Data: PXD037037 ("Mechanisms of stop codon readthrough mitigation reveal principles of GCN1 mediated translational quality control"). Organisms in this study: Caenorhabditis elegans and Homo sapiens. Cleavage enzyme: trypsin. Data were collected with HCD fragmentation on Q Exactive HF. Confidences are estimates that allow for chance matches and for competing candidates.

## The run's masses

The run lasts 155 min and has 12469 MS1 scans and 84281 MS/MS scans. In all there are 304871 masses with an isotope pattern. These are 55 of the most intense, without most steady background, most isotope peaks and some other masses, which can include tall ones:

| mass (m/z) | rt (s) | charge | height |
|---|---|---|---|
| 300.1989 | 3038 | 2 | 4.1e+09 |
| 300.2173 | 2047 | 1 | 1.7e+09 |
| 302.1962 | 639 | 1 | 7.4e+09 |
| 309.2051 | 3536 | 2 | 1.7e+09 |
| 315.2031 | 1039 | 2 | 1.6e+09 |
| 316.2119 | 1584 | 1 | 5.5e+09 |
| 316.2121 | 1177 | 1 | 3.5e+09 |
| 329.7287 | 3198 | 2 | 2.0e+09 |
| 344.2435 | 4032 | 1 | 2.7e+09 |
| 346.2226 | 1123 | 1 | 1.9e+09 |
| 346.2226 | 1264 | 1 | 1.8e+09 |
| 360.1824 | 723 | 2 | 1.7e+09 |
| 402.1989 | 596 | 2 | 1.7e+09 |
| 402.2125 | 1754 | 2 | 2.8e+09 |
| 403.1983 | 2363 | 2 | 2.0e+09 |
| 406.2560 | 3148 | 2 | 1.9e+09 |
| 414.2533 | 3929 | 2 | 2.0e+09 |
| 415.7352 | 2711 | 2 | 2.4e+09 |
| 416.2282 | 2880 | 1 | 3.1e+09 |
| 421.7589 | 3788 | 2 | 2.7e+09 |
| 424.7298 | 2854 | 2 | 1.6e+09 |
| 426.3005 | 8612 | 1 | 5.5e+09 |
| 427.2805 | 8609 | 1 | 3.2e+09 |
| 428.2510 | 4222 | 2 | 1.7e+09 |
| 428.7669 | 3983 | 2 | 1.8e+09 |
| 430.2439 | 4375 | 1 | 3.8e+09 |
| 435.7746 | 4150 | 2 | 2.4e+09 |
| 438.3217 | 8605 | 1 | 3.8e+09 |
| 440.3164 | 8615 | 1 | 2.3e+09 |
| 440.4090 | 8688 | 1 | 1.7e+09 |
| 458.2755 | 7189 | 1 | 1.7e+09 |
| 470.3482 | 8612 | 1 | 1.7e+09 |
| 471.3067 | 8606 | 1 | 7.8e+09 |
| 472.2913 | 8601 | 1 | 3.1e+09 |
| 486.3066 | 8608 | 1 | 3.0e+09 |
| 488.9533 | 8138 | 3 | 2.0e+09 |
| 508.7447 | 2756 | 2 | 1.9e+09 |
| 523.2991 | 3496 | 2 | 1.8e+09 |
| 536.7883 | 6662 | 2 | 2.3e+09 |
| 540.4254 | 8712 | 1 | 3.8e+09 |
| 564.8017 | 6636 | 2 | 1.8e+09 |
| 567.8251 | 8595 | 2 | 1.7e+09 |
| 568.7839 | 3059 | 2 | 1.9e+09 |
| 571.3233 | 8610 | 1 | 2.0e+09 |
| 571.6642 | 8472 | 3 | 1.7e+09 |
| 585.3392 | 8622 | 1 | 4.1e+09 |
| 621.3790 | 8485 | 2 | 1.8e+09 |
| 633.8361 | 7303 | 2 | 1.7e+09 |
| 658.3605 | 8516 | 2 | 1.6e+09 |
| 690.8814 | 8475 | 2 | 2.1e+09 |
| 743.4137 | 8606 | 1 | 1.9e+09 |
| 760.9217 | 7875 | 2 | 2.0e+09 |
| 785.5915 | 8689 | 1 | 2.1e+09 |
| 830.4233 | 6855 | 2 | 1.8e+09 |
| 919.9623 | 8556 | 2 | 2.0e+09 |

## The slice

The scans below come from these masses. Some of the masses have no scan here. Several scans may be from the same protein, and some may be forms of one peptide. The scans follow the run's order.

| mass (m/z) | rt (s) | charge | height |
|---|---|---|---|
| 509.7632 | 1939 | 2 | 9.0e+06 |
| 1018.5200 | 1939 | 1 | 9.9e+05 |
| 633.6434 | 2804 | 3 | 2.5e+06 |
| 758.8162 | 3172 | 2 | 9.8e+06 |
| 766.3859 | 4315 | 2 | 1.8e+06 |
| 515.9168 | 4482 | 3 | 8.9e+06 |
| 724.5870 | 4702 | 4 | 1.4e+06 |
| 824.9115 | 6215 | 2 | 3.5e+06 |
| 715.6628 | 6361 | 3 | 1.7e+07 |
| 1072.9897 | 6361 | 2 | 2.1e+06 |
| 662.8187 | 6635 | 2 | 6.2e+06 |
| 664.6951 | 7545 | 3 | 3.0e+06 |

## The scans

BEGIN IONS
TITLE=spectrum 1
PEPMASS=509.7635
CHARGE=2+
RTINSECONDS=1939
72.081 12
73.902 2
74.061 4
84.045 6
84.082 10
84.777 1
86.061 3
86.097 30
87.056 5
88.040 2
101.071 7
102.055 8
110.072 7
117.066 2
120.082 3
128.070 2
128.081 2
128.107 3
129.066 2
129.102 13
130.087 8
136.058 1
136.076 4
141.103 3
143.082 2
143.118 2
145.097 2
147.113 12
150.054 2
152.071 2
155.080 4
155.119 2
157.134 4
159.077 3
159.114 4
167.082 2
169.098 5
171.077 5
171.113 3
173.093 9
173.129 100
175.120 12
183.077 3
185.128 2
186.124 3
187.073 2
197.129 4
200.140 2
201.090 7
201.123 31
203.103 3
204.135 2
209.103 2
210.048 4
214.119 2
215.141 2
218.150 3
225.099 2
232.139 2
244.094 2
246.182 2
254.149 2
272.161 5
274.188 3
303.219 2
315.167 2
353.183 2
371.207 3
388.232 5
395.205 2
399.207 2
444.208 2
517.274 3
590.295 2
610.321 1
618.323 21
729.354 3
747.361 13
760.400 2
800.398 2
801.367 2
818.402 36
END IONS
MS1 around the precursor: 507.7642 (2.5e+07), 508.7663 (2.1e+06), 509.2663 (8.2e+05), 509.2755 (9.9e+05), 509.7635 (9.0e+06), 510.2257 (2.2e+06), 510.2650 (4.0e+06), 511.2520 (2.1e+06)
Assignments: 175.12: y1 +R; 274.19: y2 +V; 388.23: y3 +N; 517.27: y4 +E; 618.32: y5 +T; 747.36: y6 +E; 818.40: y7 +A; 201.12: b2 +SL; 272.16: b3 +A; 371.21: y3-NH3; 729.35: y6-H2O; 800.40: y7-H2O; 801.37: y7-NH3; 254.15: b3-H2O; 173.13: a2; 157.13: internal-LA-CO; 185.13: internal-LA; 186.12: internal-NV-CO; 214.12: internal-NV; 244.09: internal-EN; 444.21: internal-TENV; 72.08: V immonium; 74.06: T immonium; 84.05: E-H2O immonium; 86.10: L/I immonium; 87.06: N immonium; 102.06: E immonium
Suggested sequence: SLAETENVR
Confidence in the match: very strong, 99%
Source protein: GrpE protein homolog, mitochondrial (C34C12.8, Q18421)

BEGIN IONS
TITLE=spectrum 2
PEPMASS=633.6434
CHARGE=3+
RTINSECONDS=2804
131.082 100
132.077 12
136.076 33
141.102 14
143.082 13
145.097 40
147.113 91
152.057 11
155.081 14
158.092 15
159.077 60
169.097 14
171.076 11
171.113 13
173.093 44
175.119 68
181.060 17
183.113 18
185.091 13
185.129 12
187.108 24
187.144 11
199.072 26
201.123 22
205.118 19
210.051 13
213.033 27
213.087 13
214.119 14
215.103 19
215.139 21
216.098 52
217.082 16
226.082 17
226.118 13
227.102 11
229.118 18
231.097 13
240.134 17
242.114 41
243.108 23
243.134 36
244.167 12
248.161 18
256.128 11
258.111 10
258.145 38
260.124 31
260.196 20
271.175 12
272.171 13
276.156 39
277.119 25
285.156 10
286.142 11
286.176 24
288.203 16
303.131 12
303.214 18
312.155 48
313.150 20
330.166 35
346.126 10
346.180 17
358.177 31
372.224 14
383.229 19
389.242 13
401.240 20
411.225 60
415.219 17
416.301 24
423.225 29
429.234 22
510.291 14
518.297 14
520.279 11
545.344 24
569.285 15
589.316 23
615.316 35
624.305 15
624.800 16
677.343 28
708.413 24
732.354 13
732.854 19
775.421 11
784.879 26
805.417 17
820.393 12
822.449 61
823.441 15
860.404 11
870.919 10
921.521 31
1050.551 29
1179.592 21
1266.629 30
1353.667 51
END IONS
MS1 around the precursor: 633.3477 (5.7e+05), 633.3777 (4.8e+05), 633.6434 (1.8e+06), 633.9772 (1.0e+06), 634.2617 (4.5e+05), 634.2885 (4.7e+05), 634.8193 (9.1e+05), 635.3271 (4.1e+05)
Assignments: 147.11: y1 +K; 303.21: y2 +R; 416.30: y3 +I; 545.34: y4 +E; 708.41: y5 +Y; 822.45: y6 +N; 921.52: y7 +V; 1050.55: y8 +E; 1179.59: y9 +E; 1266.63: y10 +S; 1353.67: y11 +S; 677.34: y11^2; 784.88: y13^2 +SQ; 820.39: y14^2 +A; 870.92: y15^2 +T; 159.08: b2 +SA; 260.12: b3 +T; 805.42: y6-NH3; 732.35: y12-H2O^2; 732.85: y12-NH3^2; 242.11: b3-H2O; 313.15: b4-H2O; 131.08: a2; 303.13: internal-SQS; 346.13: internal-SEE; 136.08: Y immonium
Suggested sequence: SATASQSSEEVNYEIRK
Confidence in the match: very strong, 99%
Source protein: GrpE protein homolog, mitochondrial (C34C12.8, Q18421)

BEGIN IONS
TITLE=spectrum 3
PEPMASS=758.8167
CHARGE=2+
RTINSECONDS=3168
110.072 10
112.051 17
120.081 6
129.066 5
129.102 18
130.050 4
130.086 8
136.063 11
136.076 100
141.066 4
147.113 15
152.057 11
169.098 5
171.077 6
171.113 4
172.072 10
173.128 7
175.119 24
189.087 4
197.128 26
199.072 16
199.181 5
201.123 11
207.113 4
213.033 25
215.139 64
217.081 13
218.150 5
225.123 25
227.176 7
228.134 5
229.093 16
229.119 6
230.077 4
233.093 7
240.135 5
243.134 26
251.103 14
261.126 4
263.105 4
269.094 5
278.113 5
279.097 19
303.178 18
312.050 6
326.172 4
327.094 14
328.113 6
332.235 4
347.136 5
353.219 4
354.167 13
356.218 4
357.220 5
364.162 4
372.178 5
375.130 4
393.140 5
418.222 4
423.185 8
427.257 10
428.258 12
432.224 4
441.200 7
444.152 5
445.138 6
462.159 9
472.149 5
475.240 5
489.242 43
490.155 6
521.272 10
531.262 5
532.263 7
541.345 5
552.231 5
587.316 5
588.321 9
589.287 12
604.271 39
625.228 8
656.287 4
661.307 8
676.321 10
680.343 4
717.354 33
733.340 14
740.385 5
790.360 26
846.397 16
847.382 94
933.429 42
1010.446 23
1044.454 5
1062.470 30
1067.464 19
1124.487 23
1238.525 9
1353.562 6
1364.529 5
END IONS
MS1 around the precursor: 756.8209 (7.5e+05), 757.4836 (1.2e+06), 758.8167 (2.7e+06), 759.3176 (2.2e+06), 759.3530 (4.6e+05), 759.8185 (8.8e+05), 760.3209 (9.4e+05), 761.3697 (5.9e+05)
Assignments: 418.22: y3 +GRW; 475.24: y4 +G; 532.26: y5 +G; 589.29: y6 +G; 676.32: y7 +S; 733.34: y8 +G; 790.36: y9 +G; 847.38: y10 +G; 1010.45: y11 +Y; 1067.46: y12 +G; 1124.49: y13 +G; 1238.53: y14 +N; 1353.56: y15 +D; 279.10: b2 +YD; 393.14: b3 +N; 375.13: b3-H2O; 490.16: b5-NH3; 251.10: a2; 172.07: internal-GGG; 229.09: internal-NGG; 278.11: internal-GGY; 136.08: Y immonium
Suggested sequence: YDNGGYGGGSGGGGRW
Confidence in the match: very strong, 99%
Source protein: RNA helicase (ddx-17, Q9XUW5)

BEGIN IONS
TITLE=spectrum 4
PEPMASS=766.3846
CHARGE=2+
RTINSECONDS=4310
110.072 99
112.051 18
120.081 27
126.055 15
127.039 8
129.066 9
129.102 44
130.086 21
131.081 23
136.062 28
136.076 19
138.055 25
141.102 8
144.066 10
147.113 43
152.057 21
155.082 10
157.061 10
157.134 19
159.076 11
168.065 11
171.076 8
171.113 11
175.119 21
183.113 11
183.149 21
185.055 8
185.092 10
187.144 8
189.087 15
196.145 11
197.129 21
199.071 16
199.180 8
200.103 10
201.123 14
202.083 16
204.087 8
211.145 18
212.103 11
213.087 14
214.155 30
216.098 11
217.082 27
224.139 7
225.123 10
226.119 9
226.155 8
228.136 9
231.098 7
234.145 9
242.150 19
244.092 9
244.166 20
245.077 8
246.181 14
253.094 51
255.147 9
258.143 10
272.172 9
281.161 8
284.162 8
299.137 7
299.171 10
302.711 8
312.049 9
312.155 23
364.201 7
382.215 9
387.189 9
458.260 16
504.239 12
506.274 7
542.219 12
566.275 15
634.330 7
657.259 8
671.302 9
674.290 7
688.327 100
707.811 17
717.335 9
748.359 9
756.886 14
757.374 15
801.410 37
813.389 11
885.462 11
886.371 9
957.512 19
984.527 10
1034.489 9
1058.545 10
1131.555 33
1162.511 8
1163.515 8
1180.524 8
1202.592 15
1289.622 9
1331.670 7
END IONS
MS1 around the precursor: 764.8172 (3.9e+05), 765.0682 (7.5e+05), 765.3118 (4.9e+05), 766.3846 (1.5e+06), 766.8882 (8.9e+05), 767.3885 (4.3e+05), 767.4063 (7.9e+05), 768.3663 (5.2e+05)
Assignments: 147.11: y1 +K; 504.24: y4 +NQD; 688.33: y6 +PS; 801.41: y7 +L; 957.51: y9 +GV; 1058.55: y10 +T; 1202.59: y12 +GS; 217.08: b2 +DT; 387.19: b4 +IG; 129.10: y1-H2O; 130.09: y1-NH3; 671.30: y6-NH3; 199.07: b2-H2O; 312.16: b3-H2O; 189.09: a2; 757.37: precursor-H2O^2; 258.14: internal-IGS; 299.14: internal-PSN; 542.22: internal-PSNQD
Suggested sequence: DTIGSTGVLPSNQDK
Confidence in the match: very strong, 99%
Source protein: Uncharacterized protein (CELE_F08F8.6, Q95ZW3)

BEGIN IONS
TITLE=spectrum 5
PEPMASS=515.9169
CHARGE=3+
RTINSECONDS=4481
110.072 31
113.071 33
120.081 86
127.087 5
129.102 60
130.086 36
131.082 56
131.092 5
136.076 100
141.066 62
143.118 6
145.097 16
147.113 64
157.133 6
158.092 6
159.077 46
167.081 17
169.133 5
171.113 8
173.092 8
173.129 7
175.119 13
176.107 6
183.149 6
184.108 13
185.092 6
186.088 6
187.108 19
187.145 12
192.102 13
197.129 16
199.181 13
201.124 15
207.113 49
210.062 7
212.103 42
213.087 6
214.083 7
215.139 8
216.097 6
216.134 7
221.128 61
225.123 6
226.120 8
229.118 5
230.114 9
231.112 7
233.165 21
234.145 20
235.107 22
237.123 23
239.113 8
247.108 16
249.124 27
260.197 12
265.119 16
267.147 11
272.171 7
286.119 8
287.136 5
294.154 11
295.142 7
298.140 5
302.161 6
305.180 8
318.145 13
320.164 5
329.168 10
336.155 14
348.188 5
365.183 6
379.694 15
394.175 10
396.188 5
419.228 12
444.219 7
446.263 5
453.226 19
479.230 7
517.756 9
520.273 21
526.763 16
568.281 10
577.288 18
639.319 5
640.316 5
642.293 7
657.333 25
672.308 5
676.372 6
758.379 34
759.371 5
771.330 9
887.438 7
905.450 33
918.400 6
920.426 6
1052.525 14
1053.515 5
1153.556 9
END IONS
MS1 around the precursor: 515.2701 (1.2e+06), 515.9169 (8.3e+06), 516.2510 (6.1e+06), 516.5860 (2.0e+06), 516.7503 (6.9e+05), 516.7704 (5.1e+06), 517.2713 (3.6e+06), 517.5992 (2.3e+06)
Assignments: 147.11: y1 +K; 234.15: y2 +S; 305.18: y3 +A; 419.23: y4 +N; 520.27: y5 +T; 657.33: y6 +H; 329.17: y6^2; 758.38: y7 +T; 379.69: y7^2; 905.45: y8 +F; 453.23: y8^2; 1052.53: y9 +F; 526.76: y9^2; 1153.56: y10 +T; 577.29: y10^2; 159.08: b2 +GT; 230.11: b3 +A; 129.10: y1-H2O; 130.09: y1-NH3; 216.13: y2-H2O; 639.32: y6-H2O; 320.16: y6-H2O^2; 887.44: y8-H2O; 444.22: y8-H2O^2; 517.76: y9-H2O^2; 568.28: y10-H2O^2; 141.07: b2-H2O; 212.10: b3-H2O; 131.08: a2; 145.10: internal-TA-CO; 158.09: internal-NA-CO; 173.09: internal-TA; 186.09: internal-NA; 207.11: internal-AY-CO; 216.10: internal-TN; 221.13: internal-TF-CO; 231.11: internal-TF-H2O; 235.11: internal-AY; 237.12: internal-YT-CO; 239.11: internal-TH; 247.11: internal-YT-H2O; 249.12: internal-TF; 265.12: internal-YT; 267.15: internal-FF-CO; 287.14: internal-TNA; 295.14: internal-FF; 318.15: internal-TAY-H2O; 336.16: internal-TAY; 110.07: H immonium; 120.08: F immonium; 136.08: Y immonium
Suggested sequence: GTAYTFFTHTNASK
Confidence in the match: very strong, 99%
Source protein: RNA helicase (ddx-17, Q9XUW5)

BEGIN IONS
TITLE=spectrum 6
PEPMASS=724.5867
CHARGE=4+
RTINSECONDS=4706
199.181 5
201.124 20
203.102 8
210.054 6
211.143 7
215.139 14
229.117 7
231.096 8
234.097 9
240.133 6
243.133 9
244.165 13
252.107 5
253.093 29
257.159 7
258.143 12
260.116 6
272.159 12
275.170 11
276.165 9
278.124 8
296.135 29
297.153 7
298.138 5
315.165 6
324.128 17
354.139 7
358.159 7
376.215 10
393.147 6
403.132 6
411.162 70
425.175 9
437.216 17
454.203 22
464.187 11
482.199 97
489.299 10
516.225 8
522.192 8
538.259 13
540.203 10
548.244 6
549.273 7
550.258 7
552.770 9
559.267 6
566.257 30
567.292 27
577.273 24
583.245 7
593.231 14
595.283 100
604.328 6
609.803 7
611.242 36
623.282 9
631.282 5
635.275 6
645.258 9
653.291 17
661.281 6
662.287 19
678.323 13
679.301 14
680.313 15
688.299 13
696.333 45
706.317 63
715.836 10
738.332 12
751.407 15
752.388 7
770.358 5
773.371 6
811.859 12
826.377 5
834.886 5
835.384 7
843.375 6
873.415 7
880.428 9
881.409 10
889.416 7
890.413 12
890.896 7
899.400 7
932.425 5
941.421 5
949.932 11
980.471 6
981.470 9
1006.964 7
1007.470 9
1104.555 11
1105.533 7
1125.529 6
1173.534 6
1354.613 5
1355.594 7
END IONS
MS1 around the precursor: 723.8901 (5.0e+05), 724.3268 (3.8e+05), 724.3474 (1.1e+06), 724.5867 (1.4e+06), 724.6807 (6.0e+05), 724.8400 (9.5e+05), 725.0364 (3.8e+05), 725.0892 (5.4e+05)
Assignments: 244.17: y2 +PK; 773.37: y7; 1104.56: y10 +PPH; 552.77: y10^2; 1007.47: y18^2; 889.42: y23^3; 229.12: b2 +DL; 881.41: b7; 980.47: b8 +V; 559.27: b9^2 +H; 454.20: b11^3 +QD; 738.33: b12^2 +D; 811.86: b13^2 +M(+15.99); 662.29: b17^3; 298.14: b3-H2O; 550.26: b9-H2O^2; 1173.53: b20-H2O^2; 201.12: a2; 981.47: b8 13C
Suggested sequence: DLSEHWIVHQDDM(+15.99)PAPPHNQDATPK at M+1
Confidence in the match: weak, 50%
Source protein: Chondroitin sulfate synthase mig-22 (mig-22, P45895), if the peptide is right

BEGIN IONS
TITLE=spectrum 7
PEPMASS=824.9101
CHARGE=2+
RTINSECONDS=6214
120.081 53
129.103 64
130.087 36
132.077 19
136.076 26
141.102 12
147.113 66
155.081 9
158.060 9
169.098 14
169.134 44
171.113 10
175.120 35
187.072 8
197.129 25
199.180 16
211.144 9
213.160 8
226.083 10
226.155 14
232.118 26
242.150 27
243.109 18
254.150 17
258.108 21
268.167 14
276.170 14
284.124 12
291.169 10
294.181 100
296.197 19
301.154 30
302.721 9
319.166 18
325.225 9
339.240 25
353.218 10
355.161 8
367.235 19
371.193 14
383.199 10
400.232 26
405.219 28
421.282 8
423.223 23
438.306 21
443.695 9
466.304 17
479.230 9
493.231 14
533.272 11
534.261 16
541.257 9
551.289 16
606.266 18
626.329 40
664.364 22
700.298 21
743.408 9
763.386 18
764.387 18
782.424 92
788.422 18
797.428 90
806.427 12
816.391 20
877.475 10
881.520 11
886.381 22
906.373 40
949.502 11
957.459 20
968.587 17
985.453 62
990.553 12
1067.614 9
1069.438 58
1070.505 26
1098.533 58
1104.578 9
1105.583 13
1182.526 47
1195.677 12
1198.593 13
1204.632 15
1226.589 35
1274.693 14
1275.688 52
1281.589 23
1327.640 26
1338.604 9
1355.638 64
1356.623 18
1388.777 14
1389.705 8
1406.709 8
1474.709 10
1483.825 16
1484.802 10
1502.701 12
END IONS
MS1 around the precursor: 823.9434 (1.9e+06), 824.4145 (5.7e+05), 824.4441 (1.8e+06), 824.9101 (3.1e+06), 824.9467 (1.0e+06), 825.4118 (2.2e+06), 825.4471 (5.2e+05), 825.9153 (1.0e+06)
Assignments: 147.11: y1 +K; 294.18: y2 +F; 423.22: y3 +E; 551.29: y4 +Q; 664.36: y5 +L; 1406.71: y11; 243.11: b2 +NQ; 700.30: b6; 886.38: b7 +W; 443.70: b7^2; 985.45: b8 +V; 493.23: b8^2; 1098.53: b9 +L; 1226.59: b10 +Q; 1355.64: b11 +E; 1502.70: b12 +F; 129.10: y1-H2O; 130.09: y1-NH3; 276.17: y2-H2O; 405.22: y3-H2O; 533.27: y4-H2O; 534.26: y4-NH3; 226.08: b2-NH3; 541.26: b9-NH3^2; 1338.60: b11-NH3; 957.46: a8; 1198.59: a10; 1327.64: a11; 1474.71: a12; 816.39: precursor-NH3^2; 371.19: internal-LQE; 120.08: F immonium
Suggested sequence: NQGERDWVLQEFK
Confidence in the match: very strong, 99%
Source protein: RNA helicase (ddx-17, Q9XUW5)

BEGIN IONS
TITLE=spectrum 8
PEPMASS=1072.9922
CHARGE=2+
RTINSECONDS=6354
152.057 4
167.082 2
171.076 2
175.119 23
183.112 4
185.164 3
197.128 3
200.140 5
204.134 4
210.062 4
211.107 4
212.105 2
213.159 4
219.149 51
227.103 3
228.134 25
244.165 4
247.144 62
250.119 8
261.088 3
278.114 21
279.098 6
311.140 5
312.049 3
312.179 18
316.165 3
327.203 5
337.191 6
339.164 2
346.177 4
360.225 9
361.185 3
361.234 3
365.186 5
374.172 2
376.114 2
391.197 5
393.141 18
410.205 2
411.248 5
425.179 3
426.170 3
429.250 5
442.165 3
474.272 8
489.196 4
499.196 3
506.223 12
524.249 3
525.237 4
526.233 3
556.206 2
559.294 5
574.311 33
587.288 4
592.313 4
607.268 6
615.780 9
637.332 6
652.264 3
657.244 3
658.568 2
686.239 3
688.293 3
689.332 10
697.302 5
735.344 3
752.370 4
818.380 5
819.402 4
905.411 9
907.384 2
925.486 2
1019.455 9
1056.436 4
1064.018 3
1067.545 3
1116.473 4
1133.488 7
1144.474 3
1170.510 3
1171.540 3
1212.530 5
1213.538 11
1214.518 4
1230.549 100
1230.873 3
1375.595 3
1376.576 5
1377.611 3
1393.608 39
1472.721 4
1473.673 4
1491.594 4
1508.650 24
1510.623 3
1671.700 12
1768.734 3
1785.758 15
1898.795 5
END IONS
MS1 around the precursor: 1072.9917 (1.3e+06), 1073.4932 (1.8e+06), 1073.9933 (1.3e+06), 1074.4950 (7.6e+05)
Assignments: 175.12: y1 +R; 312.18: y2 +H; 411.25: y3 +V; 574.31: y4 +Y; 689.33: y5 +D; 818.38: y6 +E; 905.41: y7 +S; 1019.46: y8 +N; 1133.49: y9 +N; 1230.55: y10 +P; 615.78: y10^2; 1393.61: y11 +Y; 697.30: y11^2; 1508.65: y12 +D; 1671.70: y13 +Y; 1785.76: y14 +N; 1898.80: y15 +I; 247.14: b2 +FV; 360.23: b3 +I; 474.27: b4 +N; 637.33: b5 +Y; 752.37: b6 +D; 1116.47: y9-NH3; 1212.53: y10-H2O; 1213.54: y10-NH3; 607.27: y10-NH3^2; 1375.60: y11-H2O; 1376.58: y11-NH3; 688.29: y11-H2O^2; 1491.59: y12-NH3; 1768.73: y14-NH3; 735.34: b6-NH3; 219.15: a2; 185.16: internal-VI-CO; 200.14: internal-IN-CO; 212.11: internal-PN; 213.16: internal-VI; 228.13: internal-IN; 250.12: internal-NY-CO; 278.11: internal-NY; 279.10: internal-YD; 327.20: internal-VIN; 391.20: internal-INY; 393.14: internal-NYD; 506.22: internal-INYD; 556.21: internal-NYDY; 657.24: internal-PNNSED
Suggested sequence: FVINYDYPNNSEDYVHR
Confidence in the match: very strong, 99%
Source protein: RNA helicase (ddx-17, Q9XUW5)

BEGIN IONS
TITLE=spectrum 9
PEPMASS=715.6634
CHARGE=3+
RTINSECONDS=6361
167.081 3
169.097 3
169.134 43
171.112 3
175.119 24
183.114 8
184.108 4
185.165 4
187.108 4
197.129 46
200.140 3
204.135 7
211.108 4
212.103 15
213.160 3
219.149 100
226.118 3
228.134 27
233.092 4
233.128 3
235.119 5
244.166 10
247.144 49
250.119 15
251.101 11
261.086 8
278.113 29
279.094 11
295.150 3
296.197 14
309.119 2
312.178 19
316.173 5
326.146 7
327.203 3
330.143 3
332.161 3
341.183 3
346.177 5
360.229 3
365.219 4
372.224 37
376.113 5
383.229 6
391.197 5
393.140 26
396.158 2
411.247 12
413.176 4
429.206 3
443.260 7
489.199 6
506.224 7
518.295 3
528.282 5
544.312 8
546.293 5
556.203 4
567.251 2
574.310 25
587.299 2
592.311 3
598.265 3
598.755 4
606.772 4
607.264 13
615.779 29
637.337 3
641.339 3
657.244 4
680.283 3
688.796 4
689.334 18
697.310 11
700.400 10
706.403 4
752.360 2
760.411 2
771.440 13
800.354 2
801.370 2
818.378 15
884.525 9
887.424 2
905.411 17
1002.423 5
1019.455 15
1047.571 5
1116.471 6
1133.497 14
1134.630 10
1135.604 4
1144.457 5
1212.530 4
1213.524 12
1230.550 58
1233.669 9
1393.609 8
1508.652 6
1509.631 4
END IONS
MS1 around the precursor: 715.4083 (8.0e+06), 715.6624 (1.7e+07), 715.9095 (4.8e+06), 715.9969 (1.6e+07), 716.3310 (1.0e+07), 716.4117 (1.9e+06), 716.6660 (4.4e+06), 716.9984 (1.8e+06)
The same neutral mass as scan 8, in a different charge state and at about the same time. Shared peaks include that scan's y7, y8, y9, y10, y10^2, y11, y11^2 and y12.
Assignments: 175.12: y1 +R; 312.18: y2 +H; 411.25: y3 +V; 574.31: y4 +Y; 689.33: y5 +D; 818.38: y6 +E; 905.41: y7 +S; 1019.46: y8 +N; 1133.50: y9 +N; 567.25: y9^2; 1230.55: y10 +P; 615.78: y10^2; 1393.61: y11 +Y; 697.31: y11^2; 1508.65: y12 +D; 247.14: b2 +FV; 360.23: b3 +I; 637.34: b5 +NY; 752.36: b6 +D; 295.15: y2-NH3; 1002.42: y8-NH3; 1116.47: y9-NH3; 1212.53: y10-H2O; 1213.52: y10-NH3; 606.77: y10-H2O^2; 607.26: y10-NH3^2; 688.80: y11-NH3^2; 219.15: a2; 184.11: internal-PN-CO; 185.17: internal-VI-CO; 200.14: internal-IN-CO; 212.10: internal-PN; 213.16: internal-VI; 228.13: internal-IN; 250.12: internal-NY-CO; 278.11: internal-NY; 326.15: internal-PNN; 327.20: internal-VIN; 391.20: internal-INY; 393.14: internal-NYD; 413.18: internal-PNNS; 506.22: internal-INYD; 556.20: internal-NYDY; 657.24: internal-PNNSED
Suggested sequence: FVINYDYPNNSEDYVHR
Confidence in the match: very strong, 99%
Source protein: RNA helicase (ddx-17, Q9XUW5)

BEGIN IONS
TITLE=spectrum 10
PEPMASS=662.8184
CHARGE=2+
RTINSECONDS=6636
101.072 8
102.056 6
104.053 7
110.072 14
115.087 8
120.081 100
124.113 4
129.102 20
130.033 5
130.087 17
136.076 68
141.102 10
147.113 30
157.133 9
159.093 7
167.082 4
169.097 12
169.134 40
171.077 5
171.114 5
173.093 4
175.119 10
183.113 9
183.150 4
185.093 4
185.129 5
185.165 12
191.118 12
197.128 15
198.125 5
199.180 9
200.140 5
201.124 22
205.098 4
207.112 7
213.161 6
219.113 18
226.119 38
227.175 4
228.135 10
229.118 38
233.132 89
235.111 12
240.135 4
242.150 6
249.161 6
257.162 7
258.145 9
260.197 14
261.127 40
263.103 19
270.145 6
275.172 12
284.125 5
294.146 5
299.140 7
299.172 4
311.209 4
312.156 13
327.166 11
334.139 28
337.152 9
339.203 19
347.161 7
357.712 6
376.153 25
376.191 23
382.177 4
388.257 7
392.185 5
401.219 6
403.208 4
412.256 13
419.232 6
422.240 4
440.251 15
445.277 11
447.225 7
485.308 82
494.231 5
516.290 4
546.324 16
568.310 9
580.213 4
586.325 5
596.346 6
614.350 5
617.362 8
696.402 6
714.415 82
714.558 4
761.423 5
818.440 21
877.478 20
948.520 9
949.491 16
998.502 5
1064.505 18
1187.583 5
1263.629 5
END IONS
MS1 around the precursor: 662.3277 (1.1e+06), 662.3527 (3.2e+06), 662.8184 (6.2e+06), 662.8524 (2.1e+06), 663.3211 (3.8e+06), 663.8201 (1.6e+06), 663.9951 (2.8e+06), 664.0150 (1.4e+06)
Assignments: 147.11: y1 +K; 260.20: y2 +I; 388.26: y3 +Q; 485.31: y4 +P; 614.35: y5 +E; 761.42: y6 +F; 818.44: y7 +G; 949.49: y8 +M; 1064.51: y9 +D; 261.13: b2 +M(+15.99)L; 376.15: b3 +D; 129.10: y1-H2O; 130.09: y1-NH3; 596.35: y5-H2O; 197.13: b2-CH4SO; 312.16: b3-CH4SO; 233.13: a2; 334.14: internal-GFE; 339.20: internal-PQI; 101.07: Q immonium; 102.06: E immonium; 104.05: M immonium; 120.08: F immonium
Suggested sequence: M(+15.99)LDMGFEPQIK
Confidence in the match: very strong, 99%
Source protein: RNA helicase (ddx-17, Q9XUW5)

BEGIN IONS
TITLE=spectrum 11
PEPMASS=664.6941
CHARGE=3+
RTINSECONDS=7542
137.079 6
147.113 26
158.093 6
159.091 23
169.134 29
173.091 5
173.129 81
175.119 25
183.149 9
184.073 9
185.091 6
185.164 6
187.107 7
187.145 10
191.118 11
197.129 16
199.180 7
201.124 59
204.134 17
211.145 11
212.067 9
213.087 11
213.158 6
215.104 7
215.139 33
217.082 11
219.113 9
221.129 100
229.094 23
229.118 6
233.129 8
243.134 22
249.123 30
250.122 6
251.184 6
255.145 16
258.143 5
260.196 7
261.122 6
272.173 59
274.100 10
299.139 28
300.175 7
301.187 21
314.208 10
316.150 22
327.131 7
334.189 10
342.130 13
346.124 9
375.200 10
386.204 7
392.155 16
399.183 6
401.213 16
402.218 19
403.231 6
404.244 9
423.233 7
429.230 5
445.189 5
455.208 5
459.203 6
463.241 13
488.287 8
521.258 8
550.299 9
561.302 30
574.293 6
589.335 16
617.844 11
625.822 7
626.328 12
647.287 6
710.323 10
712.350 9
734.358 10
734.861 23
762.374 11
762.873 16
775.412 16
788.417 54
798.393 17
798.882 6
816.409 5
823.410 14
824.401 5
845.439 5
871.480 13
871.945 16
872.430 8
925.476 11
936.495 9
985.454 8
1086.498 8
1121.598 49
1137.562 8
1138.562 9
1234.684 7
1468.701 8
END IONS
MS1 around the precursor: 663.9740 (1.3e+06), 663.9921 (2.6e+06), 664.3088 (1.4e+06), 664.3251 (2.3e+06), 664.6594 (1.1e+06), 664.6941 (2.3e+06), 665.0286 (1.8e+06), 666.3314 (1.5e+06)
Assignments: 147.11: y1 +K; 204.13: y2 +G; 521.26: y5 +STE; 788.42: y8 +PAV; 925.48: y9 +H; 463.24: y9^2; 1121.60: y11 +PV; 561.30: y11^2; 1234.68: y12 +L; 617.84: y12^2; 775.41: y15^2 +TDV; 201.12: b2 +SL; 314.21: b3 +L; 871.48: b8; 187.11: y2-NH3; 316.15: y3-NH3; 173.13: a2; 334.19: internal-PVH; 346.12: internal-ETD
Suggested sequence: SLLETDVLPVHPAVSTEGK
Confidence in the match: very strong, 99%
Source protein: Chondroitin sulfate synthase mig-22 (mig-22, P45895)

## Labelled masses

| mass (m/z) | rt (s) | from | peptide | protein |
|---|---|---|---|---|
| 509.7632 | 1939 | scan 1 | SLAETENVR | C34C12.8 |
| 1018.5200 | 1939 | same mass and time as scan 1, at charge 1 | SLAETENVR | C34C12.8 |
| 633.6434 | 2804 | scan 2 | SATASQSSEEVNYEIRK | C34C12.8 |
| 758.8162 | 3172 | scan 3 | YDNGGYGGGSGGGGRW | ddx-17 |
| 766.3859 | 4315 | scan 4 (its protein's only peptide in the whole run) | DTIGSTGVLPSNQDK | Uncharacterized protein (Q95ZW3) (rests on one peptide) |
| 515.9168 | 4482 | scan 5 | GTAYTFFTHTNASK | ddx-17 |
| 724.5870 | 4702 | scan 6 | DLSEHWIVHQDDM(+15.99)PAPPHNQDATPK at M+1 (uncertain) | mig-22, if the peptide is right |
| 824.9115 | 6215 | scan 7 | NQGERDWVLQEFK | ddx-17 |
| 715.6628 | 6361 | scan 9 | FVINYDYPNNSEDYVHR | ddx-17 |
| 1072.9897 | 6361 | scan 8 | FVINYDYPNNSEDYVHR | ddx-17 |
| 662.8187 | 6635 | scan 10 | M(+15.99)LDMGFEPQIK | ddx-17 |
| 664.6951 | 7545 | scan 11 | SLLETDVLPVHPAVSTEGK | mig-22 |

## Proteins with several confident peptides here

- Scans 1 and 2: 2 peptides of GrpE protein homolog, mitochondrial (C34C12.8, Q18421). These scans cover residues 29-45 and 100-108 of its 237 residues.
- Scans 3, 5, 7, 8, 9 and 10: 5 peptides of RNA helicase (ddx-17, Q9XUW5). These scans cover residues 288-298, 411-423, 447-463, 474-487 and 546-561 of its 561 residues.